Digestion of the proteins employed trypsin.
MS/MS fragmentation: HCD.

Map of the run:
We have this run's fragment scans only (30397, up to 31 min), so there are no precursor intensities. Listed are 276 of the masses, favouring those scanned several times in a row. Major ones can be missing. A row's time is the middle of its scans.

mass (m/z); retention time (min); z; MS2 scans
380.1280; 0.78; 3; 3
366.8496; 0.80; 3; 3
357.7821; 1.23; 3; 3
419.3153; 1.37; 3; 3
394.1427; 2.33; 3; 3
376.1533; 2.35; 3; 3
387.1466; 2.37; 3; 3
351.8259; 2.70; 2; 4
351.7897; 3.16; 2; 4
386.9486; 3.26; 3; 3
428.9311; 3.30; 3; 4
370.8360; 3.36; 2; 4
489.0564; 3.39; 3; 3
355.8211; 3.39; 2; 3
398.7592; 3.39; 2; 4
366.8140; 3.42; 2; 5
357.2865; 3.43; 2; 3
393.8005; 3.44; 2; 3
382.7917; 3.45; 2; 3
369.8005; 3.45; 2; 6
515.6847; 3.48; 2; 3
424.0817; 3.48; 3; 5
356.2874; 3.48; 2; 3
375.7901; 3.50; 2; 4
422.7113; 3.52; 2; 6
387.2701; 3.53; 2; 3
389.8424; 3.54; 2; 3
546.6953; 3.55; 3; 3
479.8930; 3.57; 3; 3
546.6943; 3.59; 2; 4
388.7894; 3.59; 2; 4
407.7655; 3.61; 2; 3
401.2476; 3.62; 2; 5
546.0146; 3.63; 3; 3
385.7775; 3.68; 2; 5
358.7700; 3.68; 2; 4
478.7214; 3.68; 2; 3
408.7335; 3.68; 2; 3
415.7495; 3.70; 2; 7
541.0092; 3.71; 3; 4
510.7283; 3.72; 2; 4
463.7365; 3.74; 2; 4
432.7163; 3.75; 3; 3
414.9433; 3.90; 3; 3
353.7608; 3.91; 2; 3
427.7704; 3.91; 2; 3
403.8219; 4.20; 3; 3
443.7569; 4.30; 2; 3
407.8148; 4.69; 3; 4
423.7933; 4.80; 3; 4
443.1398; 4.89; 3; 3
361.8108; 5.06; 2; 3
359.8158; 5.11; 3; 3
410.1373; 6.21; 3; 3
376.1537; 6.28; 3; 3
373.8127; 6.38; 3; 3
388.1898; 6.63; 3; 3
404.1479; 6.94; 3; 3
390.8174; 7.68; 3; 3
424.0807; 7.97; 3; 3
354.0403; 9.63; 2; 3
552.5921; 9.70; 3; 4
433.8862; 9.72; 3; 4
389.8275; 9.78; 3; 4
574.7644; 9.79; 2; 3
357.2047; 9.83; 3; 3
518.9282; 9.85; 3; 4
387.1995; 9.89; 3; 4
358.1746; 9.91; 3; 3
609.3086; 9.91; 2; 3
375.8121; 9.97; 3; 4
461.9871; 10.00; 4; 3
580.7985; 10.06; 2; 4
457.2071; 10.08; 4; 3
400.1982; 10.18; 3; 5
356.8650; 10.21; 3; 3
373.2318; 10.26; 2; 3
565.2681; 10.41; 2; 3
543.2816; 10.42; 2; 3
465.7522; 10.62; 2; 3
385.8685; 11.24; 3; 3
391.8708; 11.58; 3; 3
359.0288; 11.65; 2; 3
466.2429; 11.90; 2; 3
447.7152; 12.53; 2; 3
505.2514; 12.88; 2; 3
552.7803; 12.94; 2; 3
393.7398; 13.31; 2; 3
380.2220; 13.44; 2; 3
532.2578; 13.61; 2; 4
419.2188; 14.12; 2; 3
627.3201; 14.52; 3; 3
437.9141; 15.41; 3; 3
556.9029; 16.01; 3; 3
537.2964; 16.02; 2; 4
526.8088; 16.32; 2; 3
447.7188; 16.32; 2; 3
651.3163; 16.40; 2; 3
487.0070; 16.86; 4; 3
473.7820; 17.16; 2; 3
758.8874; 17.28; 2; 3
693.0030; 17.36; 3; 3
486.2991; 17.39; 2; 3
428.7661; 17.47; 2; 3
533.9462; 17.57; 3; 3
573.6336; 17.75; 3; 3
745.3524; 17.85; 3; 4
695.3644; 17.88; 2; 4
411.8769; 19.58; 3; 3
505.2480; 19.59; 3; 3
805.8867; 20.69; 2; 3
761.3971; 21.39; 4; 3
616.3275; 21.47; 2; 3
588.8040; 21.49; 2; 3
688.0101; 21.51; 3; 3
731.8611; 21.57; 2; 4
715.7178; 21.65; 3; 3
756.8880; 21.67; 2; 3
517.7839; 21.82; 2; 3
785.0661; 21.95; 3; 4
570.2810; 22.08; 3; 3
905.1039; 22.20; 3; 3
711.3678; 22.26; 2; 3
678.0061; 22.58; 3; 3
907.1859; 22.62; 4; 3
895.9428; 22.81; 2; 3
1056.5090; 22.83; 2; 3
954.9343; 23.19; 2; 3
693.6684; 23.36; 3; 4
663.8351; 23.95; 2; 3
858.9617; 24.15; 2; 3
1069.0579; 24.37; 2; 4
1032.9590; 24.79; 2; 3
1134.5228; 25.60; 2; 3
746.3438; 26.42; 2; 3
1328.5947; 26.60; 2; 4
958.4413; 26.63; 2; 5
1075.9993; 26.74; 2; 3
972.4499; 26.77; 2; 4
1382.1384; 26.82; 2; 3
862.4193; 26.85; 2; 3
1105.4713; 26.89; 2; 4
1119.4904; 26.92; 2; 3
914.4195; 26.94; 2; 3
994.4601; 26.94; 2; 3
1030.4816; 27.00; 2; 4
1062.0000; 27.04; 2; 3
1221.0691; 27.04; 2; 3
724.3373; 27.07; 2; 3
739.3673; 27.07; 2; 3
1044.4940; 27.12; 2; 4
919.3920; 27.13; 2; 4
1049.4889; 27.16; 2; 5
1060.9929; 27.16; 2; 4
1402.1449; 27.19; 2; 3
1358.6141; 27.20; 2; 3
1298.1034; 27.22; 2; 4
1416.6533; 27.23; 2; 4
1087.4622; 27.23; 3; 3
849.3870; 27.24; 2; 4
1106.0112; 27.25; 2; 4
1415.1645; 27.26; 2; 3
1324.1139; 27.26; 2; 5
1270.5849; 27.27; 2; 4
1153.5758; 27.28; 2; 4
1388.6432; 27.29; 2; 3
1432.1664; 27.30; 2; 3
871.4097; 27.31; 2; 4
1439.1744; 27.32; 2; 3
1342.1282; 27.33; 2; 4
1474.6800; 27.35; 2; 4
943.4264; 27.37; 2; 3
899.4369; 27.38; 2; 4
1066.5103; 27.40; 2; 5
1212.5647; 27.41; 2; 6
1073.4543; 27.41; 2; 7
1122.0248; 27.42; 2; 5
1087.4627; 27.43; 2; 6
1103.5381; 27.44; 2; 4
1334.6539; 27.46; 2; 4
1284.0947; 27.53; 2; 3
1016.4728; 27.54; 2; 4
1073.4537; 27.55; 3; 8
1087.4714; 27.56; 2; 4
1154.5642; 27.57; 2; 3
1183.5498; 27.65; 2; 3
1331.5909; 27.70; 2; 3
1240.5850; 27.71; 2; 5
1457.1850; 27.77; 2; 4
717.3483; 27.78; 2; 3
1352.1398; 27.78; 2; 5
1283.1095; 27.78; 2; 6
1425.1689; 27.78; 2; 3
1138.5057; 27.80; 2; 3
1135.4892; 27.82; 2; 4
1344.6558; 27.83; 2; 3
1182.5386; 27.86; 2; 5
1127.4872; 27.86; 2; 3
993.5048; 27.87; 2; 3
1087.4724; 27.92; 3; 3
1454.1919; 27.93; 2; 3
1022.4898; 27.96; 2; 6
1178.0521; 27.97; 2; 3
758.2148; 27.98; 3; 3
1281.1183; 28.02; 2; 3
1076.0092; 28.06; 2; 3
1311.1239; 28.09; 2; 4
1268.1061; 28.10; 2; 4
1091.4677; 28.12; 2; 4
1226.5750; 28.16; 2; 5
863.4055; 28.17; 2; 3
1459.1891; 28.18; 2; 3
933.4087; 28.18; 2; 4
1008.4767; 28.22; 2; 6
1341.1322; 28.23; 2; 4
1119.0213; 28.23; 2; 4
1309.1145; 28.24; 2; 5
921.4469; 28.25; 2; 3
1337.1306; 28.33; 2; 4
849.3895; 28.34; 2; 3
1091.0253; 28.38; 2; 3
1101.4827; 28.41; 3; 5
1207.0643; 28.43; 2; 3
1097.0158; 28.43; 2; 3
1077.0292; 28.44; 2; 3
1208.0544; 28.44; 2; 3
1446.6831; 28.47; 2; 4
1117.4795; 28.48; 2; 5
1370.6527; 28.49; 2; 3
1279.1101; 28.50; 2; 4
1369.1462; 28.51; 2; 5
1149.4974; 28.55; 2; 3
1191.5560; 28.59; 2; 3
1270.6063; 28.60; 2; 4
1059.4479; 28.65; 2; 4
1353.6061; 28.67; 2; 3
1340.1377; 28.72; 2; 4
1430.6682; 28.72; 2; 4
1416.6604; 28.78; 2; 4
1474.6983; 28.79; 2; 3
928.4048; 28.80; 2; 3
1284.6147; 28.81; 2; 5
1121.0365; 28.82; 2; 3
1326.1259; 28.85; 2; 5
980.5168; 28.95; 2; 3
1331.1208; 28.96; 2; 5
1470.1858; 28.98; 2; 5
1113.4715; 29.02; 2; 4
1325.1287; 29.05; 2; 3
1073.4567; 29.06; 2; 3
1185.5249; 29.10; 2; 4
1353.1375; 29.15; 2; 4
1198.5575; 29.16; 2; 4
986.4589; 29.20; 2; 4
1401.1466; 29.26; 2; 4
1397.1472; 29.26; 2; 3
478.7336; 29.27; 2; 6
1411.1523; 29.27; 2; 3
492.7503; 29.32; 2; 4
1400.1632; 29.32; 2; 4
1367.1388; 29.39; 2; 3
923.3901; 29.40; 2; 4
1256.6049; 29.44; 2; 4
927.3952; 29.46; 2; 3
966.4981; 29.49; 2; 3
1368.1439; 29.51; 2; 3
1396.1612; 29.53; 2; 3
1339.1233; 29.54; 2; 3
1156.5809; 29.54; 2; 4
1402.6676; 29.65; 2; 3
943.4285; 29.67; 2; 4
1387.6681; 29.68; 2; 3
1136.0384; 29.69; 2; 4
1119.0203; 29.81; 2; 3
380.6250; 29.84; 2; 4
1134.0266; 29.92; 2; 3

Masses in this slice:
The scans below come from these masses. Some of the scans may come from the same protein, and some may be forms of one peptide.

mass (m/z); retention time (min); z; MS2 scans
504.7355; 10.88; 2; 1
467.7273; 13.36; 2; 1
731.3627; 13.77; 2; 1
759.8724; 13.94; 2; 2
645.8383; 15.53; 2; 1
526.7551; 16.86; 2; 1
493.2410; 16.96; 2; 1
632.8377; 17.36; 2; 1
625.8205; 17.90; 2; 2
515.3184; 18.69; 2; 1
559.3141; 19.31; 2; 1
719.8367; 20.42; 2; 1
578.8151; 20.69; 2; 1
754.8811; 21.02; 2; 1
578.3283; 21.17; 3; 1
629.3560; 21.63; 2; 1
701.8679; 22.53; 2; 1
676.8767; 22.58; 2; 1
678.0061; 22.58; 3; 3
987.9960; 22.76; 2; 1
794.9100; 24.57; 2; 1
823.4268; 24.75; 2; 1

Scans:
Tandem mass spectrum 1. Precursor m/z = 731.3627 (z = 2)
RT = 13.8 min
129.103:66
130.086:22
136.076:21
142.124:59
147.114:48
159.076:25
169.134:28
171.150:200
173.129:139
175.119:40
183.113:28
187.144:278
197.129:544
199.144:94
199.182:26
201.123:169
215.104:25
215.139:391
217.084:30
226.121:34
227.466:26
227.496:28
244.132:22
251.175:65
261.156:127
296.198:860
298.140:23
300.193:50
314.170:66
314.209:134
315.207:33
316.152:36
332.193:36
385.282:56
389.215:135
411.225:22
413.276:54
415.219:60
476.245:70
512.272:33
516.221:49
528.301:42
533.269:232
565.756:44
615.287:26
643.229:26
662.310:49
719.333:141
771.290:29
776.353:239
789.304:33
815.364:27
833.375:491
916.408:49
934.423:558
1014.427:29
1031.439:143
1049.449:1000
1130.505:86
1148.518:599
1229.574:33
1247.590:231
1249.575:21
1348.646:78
Peaks accounted for: y1 +K (147.114); y2 +N (261.156); y3 +A (332.193); y4 +G (389.215); y5 +S (476.245); y6 +G (533.269); y7 +E (662.310); y8 +G (719.333); y9 +G (776.353); y10 +G (833.375); y11 +T (934.423); y12 +D (1049.449); y13 +V (1148.518); y14 +V (1247.590); y15 +T (1348.646); b2 +IT (215.139); b3 +V (314.209); b4 +V (413.276); b5 +D (528.301); y1-H2O (129.103); y1-NH3 (130.086); y2-NH3 (244.132); y10-H2O (815.364); y11-H2O (916.408); y12-H2O (1031.439); y12-H2O^2 (516.221); y13-H2O (1130.505); y13-H2O^2 (565.756); y14-H2O (1229.574); y14-H2O^2 (615.287); b2-H2O (197.129); b3-H2O (296.198); a2 (187.144); a4 (385.282); internal TG (159.076); internal VV-CO (171.150); internal TV-CO (173.129); internal TV-H2O (183.113); internal VV (199.144); internal TV (201.123); internal VD (215.104); internal DT (217.084); internal VDT-H2O (298.140); internal TVV (300.193); internal VVD (314.170); internal VDT (316.152); internal TVVD (415.219)
Sequence: ITVVDTGGGEGSGANK (99%)

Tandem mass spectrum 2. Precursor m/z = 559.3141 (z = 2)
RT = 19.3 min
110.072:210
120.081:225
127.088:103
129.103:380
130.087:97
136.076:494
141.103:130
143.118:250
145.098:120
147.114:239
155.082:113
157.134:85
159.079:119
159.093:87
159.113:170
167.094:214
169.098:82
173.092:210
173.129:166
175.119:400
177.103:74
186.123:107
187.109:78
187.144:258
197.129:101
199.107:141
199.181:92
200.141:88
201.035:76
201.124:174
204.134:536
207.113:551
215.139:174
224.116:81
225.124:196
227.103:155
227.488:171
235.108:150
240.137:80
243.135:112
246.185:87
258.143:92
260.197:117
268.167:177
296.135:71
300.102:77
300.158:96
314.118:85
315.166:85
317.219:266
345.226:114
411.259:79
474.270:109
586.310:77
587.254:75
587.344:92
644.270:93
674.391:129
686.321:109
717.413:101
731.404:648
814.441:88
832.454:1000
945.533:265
Peaks accounted for: y1 +R (175.119); y3 +IG (345.226); y4 +E (474.270); y5 +I (587.344); y6 +S (674.391); y7 +G (731.404); y8 +T (832.454); y9 +I (945.533); b2 +AT (173.092); y8-H2O (814.441); b2-H2O (155.082); b3-H2O (268.167); a2 (145.098); internal GSI-H2O (240.137); internal GSI (258.143); internal EIG (300.158)
Sequence: ATITGSIEIGR (99%)

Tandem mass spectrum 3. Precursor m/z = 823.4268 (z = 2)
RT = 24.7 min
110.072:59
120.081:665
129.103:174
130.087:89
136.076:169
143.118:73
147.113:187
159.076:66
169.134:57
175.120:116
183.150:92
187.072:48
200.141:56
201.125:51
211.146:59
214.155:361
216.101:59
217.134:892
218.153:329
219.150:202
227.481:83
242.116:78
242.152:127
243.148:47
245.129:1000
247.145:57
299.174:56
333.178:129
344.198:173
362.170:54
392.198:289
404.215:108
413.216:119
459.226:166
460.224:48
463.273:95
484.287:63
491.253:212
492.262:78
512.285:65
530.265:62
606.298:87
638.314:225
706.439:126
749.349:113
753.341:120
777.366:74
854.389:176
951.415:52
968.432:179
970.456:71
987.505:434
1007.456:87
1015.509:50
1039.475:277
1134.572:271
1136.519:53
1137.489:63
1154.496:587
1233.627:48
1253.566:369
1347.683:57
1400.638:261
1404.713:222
Peaks accounted for: y1 +R (175.120); y7 (777.366); y9 +PI (987.505); y10 +F (1134.572); y11 +V (1233.627); y13 +GG (1347.683); y14 +G (1404.713); b2 +(+57.02)-AL (242.152); b3 +G (299.174); b5 +GG (413.216); b6 +V (512.285); a2 (214.155); a6 (484.287); internal VFP (344.198); internal ISC(+57.02)V (460.224); imm F (120.081)
Sequence: (+57.02)-ALGGGVFPISC(+57.02)VAANR (35%)

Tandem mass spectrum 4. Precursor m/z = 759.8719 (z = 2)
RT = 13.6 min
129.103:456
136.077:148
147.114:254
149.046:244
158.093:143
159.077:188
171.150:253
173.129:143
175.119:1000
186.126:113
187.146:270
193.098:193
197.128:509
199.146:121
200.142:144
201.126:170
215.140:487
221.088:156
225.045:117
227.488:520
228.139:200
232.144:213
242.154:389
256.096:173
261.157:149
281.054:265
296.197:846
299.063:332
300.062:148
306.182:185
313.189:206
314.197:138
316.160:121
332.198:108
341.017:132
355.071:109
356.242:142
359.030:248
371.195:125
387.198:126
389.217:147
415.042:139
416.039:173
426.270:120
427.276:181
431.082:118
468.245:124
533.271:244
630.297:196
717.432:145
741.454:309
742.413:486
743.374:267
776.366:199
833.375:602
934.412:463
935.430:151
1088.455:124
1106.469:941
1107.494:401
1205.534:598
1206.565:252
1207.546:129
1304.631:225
Compared with scan 1, the neutral mass is about 57.02 Da heavier. The peaks in common include scan 1's y1, y2, y3, y4, y6, y9, y10 and y11. Shifted by that mass: scan 1's y12 to 1106.469, y13 to 1205.534, y14 to 1304.631.
Peaks accounted for: y1 +K (147.114); y2 +N (261.157); y3 +A (332.198); y4 +G (389.217); y6 +GS (533.271); y9 +GGE (776.366); y10 +G (833.375); y11 +T (934.412); y12 +D(+57.02) (1106.469); y13 +V (1205.534); y14 +V (1304.631); b2 +IT (215.140); y1-H2O (129.103); y12-H2O (1088.455); b2-H2O (197.128); b3-H2O (296.197); a2 (187.146); internal VVD(+57.02) (371.195)
Sequence: ITVVD(+57.02)TGGGEGSGANK (90%)

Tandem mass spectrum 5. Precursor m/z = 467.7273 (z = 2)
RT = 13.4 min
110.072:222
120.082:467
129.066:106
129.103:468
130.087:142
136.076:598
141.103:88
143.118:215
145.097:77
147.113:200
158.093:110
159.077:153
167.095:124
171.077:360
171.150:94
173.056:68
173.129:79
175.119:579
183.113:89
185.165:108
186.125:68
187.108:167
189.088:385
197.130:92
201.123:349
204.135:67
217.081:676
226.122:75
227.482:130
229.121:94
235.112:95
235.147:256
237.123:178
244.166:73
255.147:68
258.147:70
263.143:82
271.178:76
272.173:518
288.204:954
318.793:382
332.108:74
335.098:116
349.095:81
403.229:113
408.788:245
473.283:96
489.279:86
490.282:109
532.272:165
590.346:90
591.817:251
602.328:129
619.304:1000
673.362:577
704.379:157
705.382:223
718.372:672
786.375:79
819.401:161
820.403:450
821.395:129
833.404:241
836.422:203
Peaks accounted for: y1 +R (175.119); y2 +L (288.204); y3 +D (403.229); y4 +E (532.272); y5 +S (619.304); y6 +V (718.372); y7 +D (833.404); b2 +TD (217.081); y1-NH3 (158.093); y2-NH3 (271.178); a2 (189.088); internal SED (332.108)
Sequence: TDVSEDLR (99%)

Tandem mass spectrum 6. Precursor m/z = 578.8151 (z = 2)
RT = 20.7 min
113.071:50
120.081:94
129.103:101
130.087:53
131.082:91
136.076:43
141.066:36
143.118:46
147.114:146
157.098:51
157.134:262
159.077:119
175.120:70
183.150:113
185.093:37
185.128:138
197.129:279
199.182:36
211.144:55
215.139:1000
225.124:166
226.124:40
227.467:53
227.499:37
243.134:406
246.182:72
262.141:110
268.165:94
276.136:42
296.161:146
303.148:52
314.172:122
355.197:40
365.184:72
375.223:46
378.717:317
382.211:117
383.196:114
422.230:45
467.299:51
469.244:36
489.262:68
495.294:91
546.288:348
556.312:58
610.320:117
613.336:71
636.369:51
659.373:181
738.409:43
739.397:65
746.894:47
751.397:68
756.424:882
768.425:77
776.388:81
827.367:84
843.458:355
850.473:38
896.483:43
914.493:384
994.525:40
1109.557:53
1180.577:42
Peaks accounted for: y1 +K (147.114); y2 +D (262.141); y3 +I (375.223); y4 +N (489.262); y5 +G (546.288); y6 +L (659.373); y7 +P (756.424); y7^2 (378.717); y8 +S (843.458); y8^2 (422.230); y9 +A (914.493); b2 +EL (243.134); b3 +A (314.172); y1-H2O (129.103); y1-NH3 (130.087); y7-H2O (738.409); y7-NH3 (739.397); y9-H2O (896.483); b2-H2O (225.124); b3-H2O (296.161); b4-H2O (383.196); a2 (215.139); internal AS-CO (131.082); internal AS-H2O (141.066); internal SP-CO (157.098); internal LA-CO (157.134); internal AS (159.077); internal PL-CO (183.150); internal SP (185.093); internal LA (185.128); internal PL (211.144); internal PLG (268.165); internal SPLG (355.197); internal PLGN (382.211); internal PLGNI (495.294); internal PLGNID (610.320)
Sequence: ELASPLGNIDK (99%)

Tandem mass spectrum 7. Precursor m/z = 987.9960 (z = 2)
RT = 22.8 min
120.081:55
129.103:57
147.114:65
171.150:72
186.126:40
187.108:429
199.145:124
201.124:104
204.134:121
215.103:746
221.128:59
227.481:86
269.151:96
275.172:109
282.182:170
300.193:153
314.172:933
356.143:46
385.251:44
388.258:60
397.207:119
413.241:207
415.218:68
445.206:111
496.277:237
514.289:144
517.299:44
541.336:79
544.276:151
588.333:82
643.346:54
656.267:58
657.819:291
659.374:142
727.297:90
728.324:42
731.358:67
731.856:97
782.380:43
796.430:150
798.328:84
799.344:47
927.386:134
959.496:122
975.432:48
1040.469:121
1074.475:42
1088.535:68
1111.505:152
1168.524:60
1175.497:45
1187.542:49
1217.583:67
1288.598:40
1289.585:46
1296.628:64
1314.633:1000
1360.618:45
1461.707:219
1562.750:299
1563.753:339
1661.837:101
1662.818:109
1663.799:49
Peaks accounted for: y1 +K (147.114); y2 +G (204.134); y3 +A (275.172); y4 +L (388.258); y5 +E (517.299); y6 +A (588.333); y7 +A (659.374); y8 +H (796.430); y9 +Y (959.496); y10 +E (1088.535); y11 +E (1217.583); y12 +P (1314.633); y12^2 (657.819); y13 +F (1461.707); y13^2 (731.358); y14 +T (1562.750); y15 +V (1661.837); b2 +DV (215.103); b3 +V (314.172); b4 +V (413.241); b5 +T (514.289); y1-H2O (129.103); y2-H2O (186.126); y12-H2O (1296.628); b5-H2O (496.277); b6-H2O (643.346); a2 (187.108); internal VV-CO (171.150); internal VV (199.145); internal VT (201.124); internal VVT-H2O (282.182); internal VVT (300.193); internal PEE (356.143); internal PEEYH (656.267); imm F (120.081); y13^2+i (731.856); y14+i (1563.753)
Sequence: DVVVTFPEEYHAAELAGK (99%)

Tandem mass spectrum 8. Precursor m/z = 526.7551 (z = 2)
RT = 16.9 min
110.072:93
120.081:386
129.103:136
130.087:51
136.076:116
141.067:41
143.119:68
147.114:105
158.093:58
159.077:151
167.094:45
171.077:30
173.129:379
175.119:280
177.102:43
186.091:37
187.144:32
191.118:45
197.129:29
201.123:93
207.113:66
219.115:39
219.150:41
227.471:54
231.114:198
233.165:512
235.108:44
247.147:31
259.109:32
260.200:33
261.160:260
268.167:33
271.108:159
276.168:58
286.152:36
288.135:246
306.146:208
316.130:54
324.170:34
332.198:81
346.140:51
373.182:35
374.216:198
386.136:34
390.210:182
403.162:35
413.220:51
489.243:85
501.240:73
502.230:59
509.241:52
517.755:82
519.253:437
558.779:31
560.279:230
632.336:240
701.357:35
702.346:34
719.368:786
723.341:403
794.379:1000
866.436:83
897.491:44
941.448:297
Peaks accounted for: y1 +R (175.119); y2 +T (276.168); y3 +N (390.210); y4 +E (519.253); y5 +L (632.336); y6 +S (719.368); y7 +F (866.436); y1-NH3 (158.093); y3-NH3 (373.182); y4-H2O (501.240); y4-NH3 (502.230); y6-H2O (701.357); y6-NH3 (702.346); b2-H2O (316.130); b3-H2O (403.162); a1 (159.077); a2 (306.146); precursor-H2O^2 (517.755); imm F (120.081)
Sequence: E(+57.02)FSLENTR (45%); alternatively (+57.02)-EFSLENTR (45%)
The peaks do not settle the modification site.

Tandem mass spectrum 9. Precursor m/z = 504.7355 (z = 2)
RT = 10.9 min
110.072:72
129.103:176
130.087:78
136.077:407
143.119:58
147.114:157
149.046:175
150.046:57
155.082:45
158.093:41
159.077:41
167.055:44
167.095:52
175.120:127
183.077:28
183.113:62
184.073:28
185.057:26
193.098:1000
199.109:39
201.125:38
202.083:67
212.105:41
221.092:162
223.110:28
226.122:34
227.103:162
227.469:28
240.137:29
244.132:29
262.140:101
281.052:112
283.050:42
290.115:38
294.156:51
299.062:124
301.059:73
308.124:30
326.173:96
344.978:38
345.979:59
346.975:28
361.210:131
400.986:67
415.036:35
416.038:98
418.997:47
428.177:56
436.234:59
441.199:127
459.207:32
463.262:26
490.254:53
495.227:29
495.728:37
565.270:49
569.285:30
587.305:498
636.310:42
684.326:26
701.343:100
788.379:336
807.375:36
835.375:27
Peaks accounted for: y1 +K (147.114); y2 +D (262.140); y3 +V (361.210); y4 +E (490.254); y5 +P (587.305); y5^2 (294.156); y6 +N (701.343); y7 +S (788.379); b2 +GY (221.092); b3 +S (308.124); y1-H2O (129.103); y1-NH3 (130.087); y2-H2O (244.132); y6-NH3 (684.326); b3-H2O (290.115); a2 (193.098); precursor-H2O^2 (495.728); internal SN-H2O (184.073); internal PE-CO (199.109); internal SN (202.083); internal NP (212.105); internal PE (227.103); internal PEV (326.173); internal SNPE (428.177); internal PEVD (441.199); imm Y (136.077)
Sequence: GYSNPEVDK (99%)

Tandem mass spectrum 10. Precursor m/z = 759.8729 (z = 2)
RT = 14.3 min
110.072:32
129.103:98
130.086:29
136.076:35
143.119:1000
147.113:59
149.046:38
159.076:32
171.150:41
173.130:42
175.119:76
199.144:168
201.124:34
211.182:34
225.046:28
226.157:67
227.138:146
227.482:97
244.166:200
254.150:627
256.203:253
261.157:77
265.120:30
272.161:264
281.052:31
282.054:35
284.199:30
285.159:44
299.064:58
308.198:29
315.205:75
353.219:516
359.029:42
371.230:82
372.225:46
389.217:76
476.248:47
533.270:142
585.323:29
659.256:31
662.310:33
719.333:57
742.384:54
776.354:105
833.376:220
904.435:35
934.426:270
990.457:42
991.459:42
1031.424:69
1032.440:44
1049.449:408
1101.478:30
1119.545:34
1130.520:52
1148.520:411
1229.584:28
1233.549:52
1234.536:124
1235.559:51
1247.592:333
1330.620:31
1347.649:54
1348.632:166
The same precursor as scan 4. A modification may sit on another residue here, which would move the fragments between the two sites. Shared peaks include that scan's y1, y2, y4, y6, y9, y10 and y11.
Peaks accounted for: y1 +K (147.113); y2 +N (261.157); y4 +GA (389.217); y5 +S (476.248); y6 +G (533.270); y7 +E (662.310); y8 +G (719.333); y9 +G (776.354); y10 +G (833.376); y11 +T (934.426); y12 +D (1049.449); y13 +V (1148.520); y14 +V (1247.592); y15 +T (1348.632); b2 +(+57.02)-IT (272.161); b3 +V (371.230); b5 +VD (585.323); y1-H2O (129.103); y1-NH3 (130.086); y14-H2O (1229.584); y15-H2O (1330.620); b2-H2O (254.150); b3-H2O (353.219); a1 (143.119); a2 (244.166); internal TG (159.076); internal VV-CO (171.150); internal TV-CO (173.130); internal VV (199.144); internal TV (201.124)
Sequence: (+57.02)-ITVVDTGGGEGSGANK (70%)

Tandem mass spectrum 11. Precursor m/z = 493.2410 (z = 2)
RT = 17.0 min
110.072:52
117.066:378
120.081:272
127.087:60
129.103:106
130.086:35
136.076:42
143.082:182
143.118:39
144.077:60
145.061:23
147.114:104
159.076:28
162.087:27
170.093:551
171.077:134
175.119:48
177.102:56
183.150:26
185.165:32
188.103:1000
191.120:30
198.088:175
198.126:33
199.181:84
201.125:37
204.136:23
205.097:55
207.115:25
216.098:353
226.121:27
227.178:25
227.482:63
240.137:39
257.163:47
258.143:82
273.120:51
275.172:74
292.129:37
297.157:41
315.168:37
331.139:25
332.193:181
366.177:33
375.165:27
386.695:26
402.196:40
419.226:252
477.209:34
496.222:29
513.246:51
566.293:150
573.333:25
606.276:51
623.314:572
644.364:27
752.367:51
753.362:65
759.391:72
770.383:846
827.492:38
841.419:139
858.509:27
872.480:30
Peaks accounted for: y1 +K (147.114); y2 +Q (275.172); y3 +G (332.193); y4 +S (419.226); y5 +F (566.293); y6 +G (623.314); y7 +F (770.383); y8 +A (841.419); b1 +(+57.02)-S (145.061); b2 +A (216.098); y1-H2O (129.103); y1-NH3 (130.086); y2-H2O (257.163); y2-NH3 (258.143); y3-NH3 (315.168); y4-NH3 (402.196); y7-H2O (752.367); y7-NH3 (753.362); b2-H2O (198.088); a1 (117.066); a2 (188.103); internal FG-CO (177.102); internal FG (205.097); internal SGQ (273.120); internal GFS (292.129); imm F (120.081)
Sequence: (+57.02)-SAFGFSGQK (85%)

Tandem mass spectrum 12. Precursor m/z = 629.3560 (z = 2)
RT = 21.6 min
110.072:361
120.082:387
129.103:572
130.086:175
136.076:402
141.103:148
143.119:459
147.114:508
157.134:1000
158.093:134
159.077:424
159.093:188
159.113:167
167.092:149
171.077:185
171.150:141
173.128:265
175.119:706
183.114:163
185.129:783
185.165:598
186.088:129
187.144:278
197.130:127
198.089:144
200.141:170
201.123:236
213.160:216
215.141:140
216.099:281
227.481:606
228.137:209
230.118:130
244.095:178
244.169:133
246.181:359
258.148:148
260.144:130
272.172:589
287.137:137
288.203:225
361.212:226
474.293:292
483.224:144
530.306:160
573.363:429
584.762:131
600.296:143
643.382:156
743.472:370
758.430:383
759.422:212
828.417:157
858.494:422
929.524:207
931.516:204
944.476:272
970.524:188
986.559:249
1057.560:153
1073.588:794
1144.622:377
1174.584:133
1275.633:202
Peaks accounted for: y1 +K (147.114); y2 +V (246.181); y3 +D (361.212); y4 +L (474.293); y5 +V (573.363); y7 +GI (743.472); y8 +D (858.494); y9 +A (929.524); y10 +G (986.559); y11 +S (1073.588); y12 +A (1144.622); b2 +IA (185.129); y1-H2O (129.103); y1-NH3 (130.086); a2 (157.134); a3 (244.169); internal ASG-H2O (198.089); internal ASG (216.099); internal GAD (244.095); internal ASGA (287.137)
Sequence: IASGADGIVLDVK (99%)

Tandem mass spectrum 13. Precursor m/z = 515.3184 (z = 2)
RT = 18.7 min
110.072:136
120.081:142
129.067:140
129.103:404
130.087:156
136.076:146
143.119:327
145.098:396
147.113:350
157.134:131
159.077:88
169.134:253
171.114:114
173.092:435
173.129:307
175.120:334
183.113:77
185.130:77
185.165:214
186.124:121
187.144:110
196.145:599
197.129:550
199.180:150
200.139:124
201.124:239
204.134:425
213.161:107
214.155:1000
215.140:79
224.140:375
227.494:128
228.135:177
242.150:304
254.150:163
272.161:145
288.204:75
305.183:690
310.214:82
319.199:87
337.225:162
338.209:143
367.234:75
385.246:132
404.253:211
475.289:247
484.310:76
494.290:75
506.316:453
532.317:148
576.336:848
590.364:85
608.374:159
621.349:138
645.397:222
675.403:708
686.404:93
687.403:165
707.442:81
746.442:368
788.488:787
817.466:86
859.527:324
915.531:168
Peaks accounted for: y1 +K (147.113); y2 +G (204.134); y3 +T (305.183); y4 +V (404.253); y5 +A (475.289); y6 +T (576.336); y7 +V (675.403); y7^2 (338.209); y8 +I (788.488); b2 +QI (242.150); y1-H2O (129.103); y1-NH3 (130.087); y2-H2O (186.124); b2-H2O (224.140); b3-H2O (337.225); b6-H2O (608.374); b7-H2O (707.442); a2 (214.155); precursor-H2O^2 (506.316); internal AV-CO (143.119); internal TA-CO (145.098); internal TG (159.077); internal AV (171.114); internal TA (173.092); internal VT-CO (173.129); internal VT-H2O (183.113); internal IV-CO (185.165); internal VT (201.124); internal IV (213.161); internal VTA-H2O (254.150); internal VTA (272.161); internal IVTA (385.246)
Sequence: QIIVTAVTGK (99%)

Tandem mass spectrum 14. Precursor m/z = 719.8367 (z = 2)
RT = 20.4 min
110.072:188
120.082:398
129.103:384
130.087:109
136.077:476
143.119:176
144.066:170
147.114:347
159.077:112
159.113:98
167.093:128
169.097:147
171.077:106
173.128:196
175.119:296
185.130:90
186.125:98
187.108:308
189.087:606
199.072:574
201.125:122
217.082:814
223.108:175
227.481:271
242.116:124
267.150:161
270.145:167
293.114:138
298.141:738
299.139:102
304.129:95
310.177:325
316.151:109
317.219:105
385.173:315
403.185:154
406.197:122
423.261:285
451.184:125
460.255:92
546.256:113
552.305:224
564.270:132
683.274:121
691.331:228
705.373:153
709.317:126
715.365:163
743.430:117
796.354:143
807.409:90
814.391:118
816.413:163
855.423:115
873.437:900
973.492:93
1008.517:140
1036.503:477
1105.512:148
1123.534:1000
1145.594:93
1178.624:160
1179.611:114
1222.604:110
Peaks accounted for: y1 +K (147.114); y2 +Y (310.177); y3 +L (423.261); y4 +E (552.305); y5 +Y (715.365); y6 +T (816.413); y7 +G (873.437); y8 +Y (1036.503); y9 +S (1123.534); y10 +V (1222.604); b2 +DT (217.082); b3 +V (316.151); b4 +S (403.185); y1-H2O (129.103); y1-NH3 (130.087); y7-H2O (855.423); b2-H2O (199.072); b3-H2O (298.141); b4-H2O (385.173); a2 (189.087); internal GT (159.077); internal VS-CO (159.113); internal VS-H2O (169.097); internal TV-CO (173.128); internal VS (187.108); internal TV (201.125); internal YE (293.114); internal YEL (406.197); internal GTYE (451.184); imm Y (136.077)
Sequence: DTVSYGTYELYK (99%)

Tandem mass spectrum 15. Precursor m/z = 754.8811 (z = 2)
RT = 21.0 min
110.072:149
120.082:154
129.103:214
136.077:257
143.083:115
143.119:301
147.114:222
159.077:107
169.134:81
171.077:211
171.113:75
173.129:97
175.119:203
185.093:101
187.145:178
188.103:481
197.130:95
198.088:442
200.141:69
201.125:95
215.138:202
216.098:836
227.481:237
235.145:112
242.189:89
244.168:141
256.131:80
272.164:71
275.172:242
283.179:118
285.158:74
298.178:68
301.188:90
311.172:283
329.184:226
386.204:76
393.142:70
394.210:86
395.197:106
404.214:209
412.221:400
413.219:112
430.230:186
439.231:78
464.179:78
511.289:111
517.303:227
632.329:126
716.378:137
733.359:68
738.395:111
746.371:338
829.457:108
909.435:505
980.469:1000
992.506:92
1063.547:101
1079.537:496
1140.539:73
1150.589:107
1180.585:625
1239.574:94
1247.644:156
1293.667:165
Peaks accounted for: y1 +K (147.114); y3 +GA (275.172); y4 +E (404.214); y5 +L (517.303); y6 +D (632.329); y7 +N (746.371); y8 +Y (909.435); y9 +A (980.469); y10 +V (1079.537); y11 +T (1180.585); y12 +L (1293.667); b2 +NT (216.098); b3 +L (329.184); b4 +T (430.230); y1-H2O (129.103); y2-H2O (200.141); y2-NH3 (201.125); y4-H2O (386.204); b2-H2O (198.088); b3-H2O (311.172); b4-H2O (412.221); b5-H2O (511.289); a2 (188.103); a3 (301.188); internal VA-CO (143.119); internal VA (171.113); internal TL-CO (187.145); internal TL-H2O (197.130); internal TL (215.138); internal YND (393.142); internal AYND (464.179); imm Y (136.077)
Sequence: NTLTVAYNDLEGAK (99%)

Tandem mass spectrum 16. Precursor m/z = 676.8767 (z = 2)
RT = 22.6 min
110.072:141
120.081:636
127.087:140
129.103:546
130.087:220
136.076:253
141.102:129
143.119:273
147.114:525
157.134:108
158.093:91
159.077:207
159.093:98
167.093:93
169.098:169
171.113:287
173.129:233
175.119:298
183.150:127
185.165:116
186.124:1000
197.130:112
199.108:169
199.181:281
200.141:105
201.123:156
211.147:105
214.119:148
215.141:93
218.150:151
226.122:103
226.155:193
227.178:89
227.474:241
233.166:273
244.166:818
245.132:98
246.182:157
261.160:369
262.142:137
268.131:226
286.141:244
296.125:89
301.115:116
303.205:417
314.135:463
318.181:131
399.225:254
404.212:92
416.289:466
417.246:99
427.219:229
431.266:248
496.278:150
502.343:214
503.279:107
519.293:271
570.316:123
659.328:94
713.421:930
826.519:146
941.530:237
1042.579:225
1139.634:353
Peaks accounted for: y1 +K (147.114); y2 +A (218.150); y4 +AD (404.212); y5 +V (503.279); y7 +PI (713.421); y9 +DI (941.530); y10 +T (1042.579); y11 +P (1139.634); y11^2 (570.316); b2 +NV (214.119); y1-H2O (129.103); y1-NH3 (130.087); y2-H2O (200.141); y2-NH3 (201.123); a2 (186.124); internal VAD (286.141); internal PTD-H2O (296.125); internal PTD (314.135); internal IVAD (399.225); internal PTDI (427.219); internal PIVAD (496.278)
Sequence: NVPTDIPIVADAK (99%)

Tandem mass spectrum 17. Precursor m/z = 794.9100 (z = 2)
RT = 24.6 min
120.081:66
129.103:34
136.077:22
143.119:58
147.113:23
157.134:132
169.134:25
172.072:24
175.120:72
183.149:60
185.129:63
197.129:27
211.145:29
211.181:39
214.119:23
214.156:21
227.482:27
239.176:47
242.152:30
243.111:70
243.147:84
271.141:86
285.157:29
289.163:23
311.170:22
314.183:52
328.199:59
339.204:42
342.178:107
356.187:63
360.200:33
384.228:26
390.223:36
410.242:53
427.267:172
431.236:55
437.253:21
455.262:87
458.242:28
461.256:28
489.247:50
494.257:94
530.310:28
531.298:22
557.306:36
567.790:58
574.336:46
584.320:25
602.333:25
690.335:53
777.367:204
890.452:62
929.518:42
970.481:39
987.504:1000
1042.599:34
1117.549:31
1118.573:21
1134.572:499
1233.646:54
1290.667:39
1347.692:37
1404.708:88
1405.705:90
Peaks accounted for: y1 +R (175.120); y2 +N (289.163); y3 +A (360.200); y4 +A (431.236); y5 +V (530.310); y6 +C(+57.02) (690.335); y7 +S (777.367); y8 +I (890.452); y9 +P (987.504); y9^2 (494.257); y10 +F (1134.572); y10^2 (567.790); y11 +V (1233.646); y12 +G (1290.667); y13 +G (1347.692); y14 +G (1404.708); b2 +AL (185.129); b3 +G (242.152); b6 +GGV (455.262); b7 +F (602.333); y9-NH3 (970.481); y10-NH3 (1117.549); b6-H2O (437.253); b7-H2O (584.320); a2 (157.134); a3 (214.156); a6 (427.267); a7 (574.336); internal GGG (172.072); internal PI-CO (183.149); internal PI (211.145); internal GGV (214.119); internal GGGV (271.141); internal LGGG (285.157); imm F (120.081); y14+i (1405.705)
Sequence: ALGGGVFPISC(+57.02)VAANR (90%)

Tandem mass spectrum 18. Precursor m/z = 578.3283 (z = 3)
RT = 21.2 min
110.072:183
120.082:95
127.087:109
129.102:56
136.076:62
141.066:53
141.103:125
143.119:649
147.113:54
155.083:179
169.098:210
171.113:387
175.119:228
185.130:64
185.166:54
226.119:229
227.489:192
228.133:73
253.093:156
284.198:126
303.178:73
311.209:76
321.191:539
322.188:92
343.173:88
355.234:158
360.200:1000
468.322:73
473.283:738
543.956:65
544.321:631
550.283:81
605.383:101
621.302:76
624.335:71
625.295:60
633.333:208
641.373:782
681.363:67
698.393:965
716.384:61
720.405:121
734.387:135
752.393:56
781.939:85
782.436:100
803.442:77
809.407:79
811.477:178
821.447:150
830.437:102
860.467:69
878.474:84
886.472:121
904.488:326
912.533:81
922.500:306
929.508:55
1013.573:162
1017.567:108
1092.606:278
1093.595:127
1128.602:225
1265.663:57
Peaks accounted for: y1 +R (175.119); y3 +GA (303.178); y4 +G (360.200); y5 +L (473.283); y6 +A (544.321); y7 +P (641.373); y7^2 (321.191); y8 +G (698.393); y9 +L (811.477); y10 +T (912.533); y11 +T (1013.573); y12 +D (1128.602); y13 +H (1265.663); y13^2 (633.333); y16^2 +IAI (781.939); b2 +AV (171.113); b3 +I (284.198); b4 +A (355.234); b5 +I (468.322); b6 +H (605.383); b7 +D (720.405); b8 +T (821.447); b9 +T (922.500); b11 +LG (1092.606); y4-NH3 (343.173); y8-NH3 (681.363); y15-H2O^2 (716.384); b8-H2O (803.442); b9-H2O (904.488); b10-H2O (1017.567); a2 (143.119); internal GP-CO (127.087); internal PA-CO (141.103); internal GP (155.083); internal PA (169.098); internal IA (185.130); internal GPA (226.119); internal LGG (228.133); internal HD (253.093); internal AIH (322.188); imm H (110.072); y16^2+i (782.436)
Sequence: AVIAIHDTTLGPALGGAR (99%)

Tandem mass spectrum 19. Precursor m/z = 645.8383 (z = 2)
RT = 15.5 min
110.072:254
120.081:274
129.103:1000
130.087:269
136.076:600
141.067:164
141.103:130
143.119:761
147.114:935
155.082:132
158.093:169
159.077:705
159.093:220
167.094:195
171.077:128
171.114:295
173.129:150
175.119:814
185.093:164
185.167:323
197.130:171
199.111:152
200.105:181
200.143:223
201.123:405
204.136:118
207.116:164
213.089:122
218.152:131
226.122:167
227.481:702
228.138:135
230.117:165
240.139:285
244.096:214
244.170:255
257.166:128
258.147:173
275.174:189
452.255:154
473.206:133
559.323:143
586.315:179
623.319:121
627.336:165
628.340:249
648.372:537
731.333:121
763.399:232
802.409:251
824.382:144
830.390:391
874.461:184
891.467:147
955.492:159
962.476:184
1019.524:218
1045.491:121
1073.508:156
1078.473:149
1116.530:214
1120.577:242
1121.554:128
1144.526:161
Peaks accounted for: y1 +K (147.114); y4 +AAY (452.255); y6 +PV (648.372); y7 +D (763.399); y8 +Q (891.467); y9 +A (962.476); y10 +G (1019.524); y11 +T (1120.577); b2 +AV (171.114); y1-H2O (129.103); y1-NH3 (130.087); a2 (143.119); a3 (244.170); internal TGA (230.117); internal VTG (258.147); imm Y (136.076)
Sequence: AVTGAQDPVAAYK (98%)

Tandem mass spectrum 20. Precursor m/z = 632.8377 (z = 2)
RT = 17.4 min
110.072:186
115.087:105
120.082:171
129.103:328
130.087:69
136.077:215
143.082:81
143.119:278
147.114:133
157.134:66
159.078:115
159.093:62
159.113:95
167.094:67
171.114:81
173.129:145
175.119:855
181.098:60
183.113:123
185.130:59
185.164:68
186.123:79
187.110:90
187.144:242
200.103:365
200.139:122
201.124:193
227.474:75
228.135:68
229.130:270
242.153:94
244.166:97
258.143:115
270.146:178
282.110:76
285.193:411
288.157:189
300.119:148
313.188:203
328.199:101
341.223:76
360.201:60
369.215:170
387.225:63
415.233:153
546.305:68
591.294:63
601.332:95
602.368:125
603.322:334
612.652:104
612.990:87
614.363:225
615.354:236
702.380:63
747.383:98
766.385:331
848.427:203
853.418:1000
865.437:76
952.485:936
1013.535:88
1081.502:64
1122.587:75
Peaks accounted for: y1 +R (175.119); y4 +GGA (360.201); y6 +SV (546.305); y7 +G (603.322); y8 +Y (766.385); y9 +S (853.418); y10 +V (952.485); y12 +GI (1122.587); b2 +AA (143.082); b3 +G (200.103); b4 +I (313.188); y2-NH3 (229.130); a2 (115.087); a4 (285.193); internal GI-CO (143.119); internal VS-CO (159.113); internal GI (171.114); internal VS (187.110); imm Y (136.077)
Sequence: AAGIVSYGSVGGAR (99%)

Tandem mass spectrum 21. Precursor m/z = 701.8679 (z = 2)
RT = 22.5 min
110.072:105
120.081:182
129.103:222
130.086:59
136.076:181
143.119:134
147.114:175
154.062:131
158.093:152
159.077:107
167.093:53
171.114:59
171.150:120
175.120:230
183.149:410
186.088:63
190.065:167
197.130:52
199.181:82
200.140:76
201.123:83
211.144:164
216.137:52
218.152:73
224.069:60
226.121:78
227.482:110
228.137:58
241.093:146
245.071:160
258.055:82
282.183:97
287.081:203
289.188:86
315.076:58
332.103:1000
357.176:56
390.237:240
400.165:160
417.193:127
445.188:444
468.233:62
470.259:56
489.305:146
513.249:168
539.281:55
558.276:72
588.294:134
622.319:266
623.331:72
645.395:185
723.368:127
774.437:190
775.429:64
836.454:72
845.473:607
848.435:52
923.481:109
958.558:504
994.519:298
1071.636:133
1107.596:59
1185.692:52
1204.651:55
Peaks accounted for: y1 +K (147.114); y2 +A (218.152); y3 +A (289.188); y4 +T (390.237); y5 +V (489.305); y7 +GV (645.395); y8 +E (774.437); y9 +A (845.473); y10 +I (958.558); y11 +I (1071.636); y12 +N (1185.692); b2 +(+57.02)-C(+57.02)N (332.103); b3 +I (445.188); b4 +I (558.276); y1-H2O (129.103); y1-NH3 (130.086); y2-H2O (200.140); y2-NH3 (201.123); b2-NH3 (315.076); a1 (190.065); a3 (417.193); internal NI (228.137); internal AEGV (357.176)
Sequence: (+57.02)-C(+57.02)NIIAEGVVTAAK (90%)

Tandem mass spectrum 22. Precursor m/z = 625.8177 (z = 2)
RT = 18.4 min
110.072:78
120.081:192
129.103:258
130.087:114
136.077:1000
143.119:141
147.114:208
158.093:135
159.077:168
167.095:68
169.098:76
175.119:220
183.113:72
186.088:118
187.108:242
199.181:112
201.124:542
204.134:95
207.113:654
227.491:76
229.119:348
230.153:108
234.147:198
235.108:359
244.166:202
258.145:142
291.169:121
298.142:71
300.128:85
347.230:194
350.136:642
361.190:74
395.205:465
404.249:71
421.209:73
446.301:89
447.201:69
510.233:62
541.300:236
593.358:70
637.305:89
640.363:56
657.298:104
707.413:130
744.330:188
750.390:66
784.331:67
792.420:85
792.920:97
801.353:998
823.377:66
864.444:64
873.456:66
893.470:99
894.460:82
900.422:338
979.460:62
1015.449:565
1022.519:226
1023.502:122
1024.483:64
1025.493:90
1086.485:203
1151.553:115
Peaks accounted for: y1 +K (147.114); y2 +S (234.147); y3 +L (347.230); y4 +V (446.301); y5 +F (593.358); y6 +N (707.413); y7 +E(+57.02) (893.470); y8 +E (1022.519); y9 +E (1151.553); b2 +VE (229.119); y1-H2O (129.103); y1-NH3 (130.087); a2 (201.124); internal NFV (361.190); imm F (120.081)
Sequence: VEEE(+57.02)NFVLSK (70%)

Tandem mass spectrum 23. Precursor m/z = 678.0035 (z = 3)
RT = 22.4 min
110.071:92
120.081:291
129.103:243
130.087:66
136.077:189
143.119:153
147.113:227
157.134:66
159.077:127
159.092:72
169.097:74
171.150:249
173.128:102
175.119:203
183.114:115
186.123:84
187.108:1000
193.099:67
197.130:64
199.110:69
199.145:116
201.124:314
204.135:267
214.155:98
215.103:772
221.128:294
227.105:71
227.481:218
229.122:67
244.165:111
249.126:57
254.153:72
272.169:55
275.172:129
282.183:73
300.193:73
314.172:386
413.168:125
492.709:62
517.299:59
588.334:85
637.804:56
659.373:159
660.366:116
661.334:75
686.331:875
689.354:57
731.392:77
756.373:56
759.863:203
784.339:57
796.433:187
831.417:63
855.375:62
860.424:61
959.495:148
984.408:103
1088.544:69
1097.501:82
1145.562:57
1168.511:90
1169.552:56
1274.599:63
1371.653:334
Peaks accounted for: y1 +K (147.113); y2 +G (204.135); y3 +A (275.172); y5 +EL (517.299); y6 +A (588.334); y7 +A (659.373); y8 +H (796.433); y9 +Y (959.495); y10 +E(+57.02) (1145.562); y11 +E (1274.599); y11^2 (637.804); y12 +P (1371.653); y12^2 (686.331); y13^2 +F (759.863); b2 +DV (215.103); b3 +V (314.172); y1-H2O (129.103); y1-NH3 (130.087); y2-H2O (186.123); a2 (187.108); internal VV-CO (171.150); internal VT-CO (173.128); internal VT-H2O (183.114); internal PE-CO (199.110); internal VV (199.145); internal VT (201.124); internal TF-CO (221.128); internal PE (227.105); internal TF (249.126); internal VVT-H2O (282.183); internal VVT (300.193); internal PEE(+57.02) (413.168); imm H (110.071); imm F (120.081); imm Y (136.077)
Sequence: DVVVTFPEE(+57.02)YHAAELAGK (45%); alternatively DVVVTFPE(+57.02)EYHAAELAGK (30%)
The peaks do not settle the modification site.

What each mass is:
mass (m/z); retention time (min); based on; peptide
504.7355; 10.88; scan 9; GYSNPEVDK
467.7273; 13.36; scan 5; TDVSEDLR
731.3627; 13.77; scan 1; ITVVDTGGGEGSGANK
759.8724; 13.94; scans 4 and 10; ITVVD(+57.02)TGGGEGSGANK
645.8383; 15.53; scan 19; AVTGAQDPVAAYK
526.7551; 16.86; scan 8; E(+57.02)FSLENTR (site uncertain)
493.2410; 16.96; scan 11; (+57.02)-SAFGFSGQK
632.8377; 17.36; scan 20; AAGIVSYGSVGGAR
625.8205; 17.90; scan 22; VEEE(+57.02)NFVLSK (uncertain)
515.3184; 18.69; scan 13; QIIVTAVTGK
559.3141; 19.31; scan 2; ATITGSIEIGR
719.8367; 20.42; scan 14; DTVSYGTYELYK
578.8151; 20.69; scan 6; ELASPLGNIDK
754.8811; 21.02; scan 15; NTLTVAYNDLEGAK
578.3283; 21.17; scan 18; AVIAIHDTTLGPALGGAR
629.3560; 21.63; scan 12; IASGADGIVLDVK
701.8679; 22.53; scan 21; (+57.02)-C(+57.02)NIIAEGVVTAAK
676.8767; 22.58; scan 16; NVPTDIPIVADAK
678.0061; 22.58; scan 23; DVVVTFPEE(+57.02)YHAAELAGK (only a guess)
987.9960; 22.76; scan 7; DVVVTFPEEYHAAELAGK
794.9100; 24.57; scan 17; ALGGGVFPISC(+57.02)VAANR
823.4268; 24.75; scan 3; (+57.02)-ALGGGVFPISC(+57.02)VAANR (only a guess)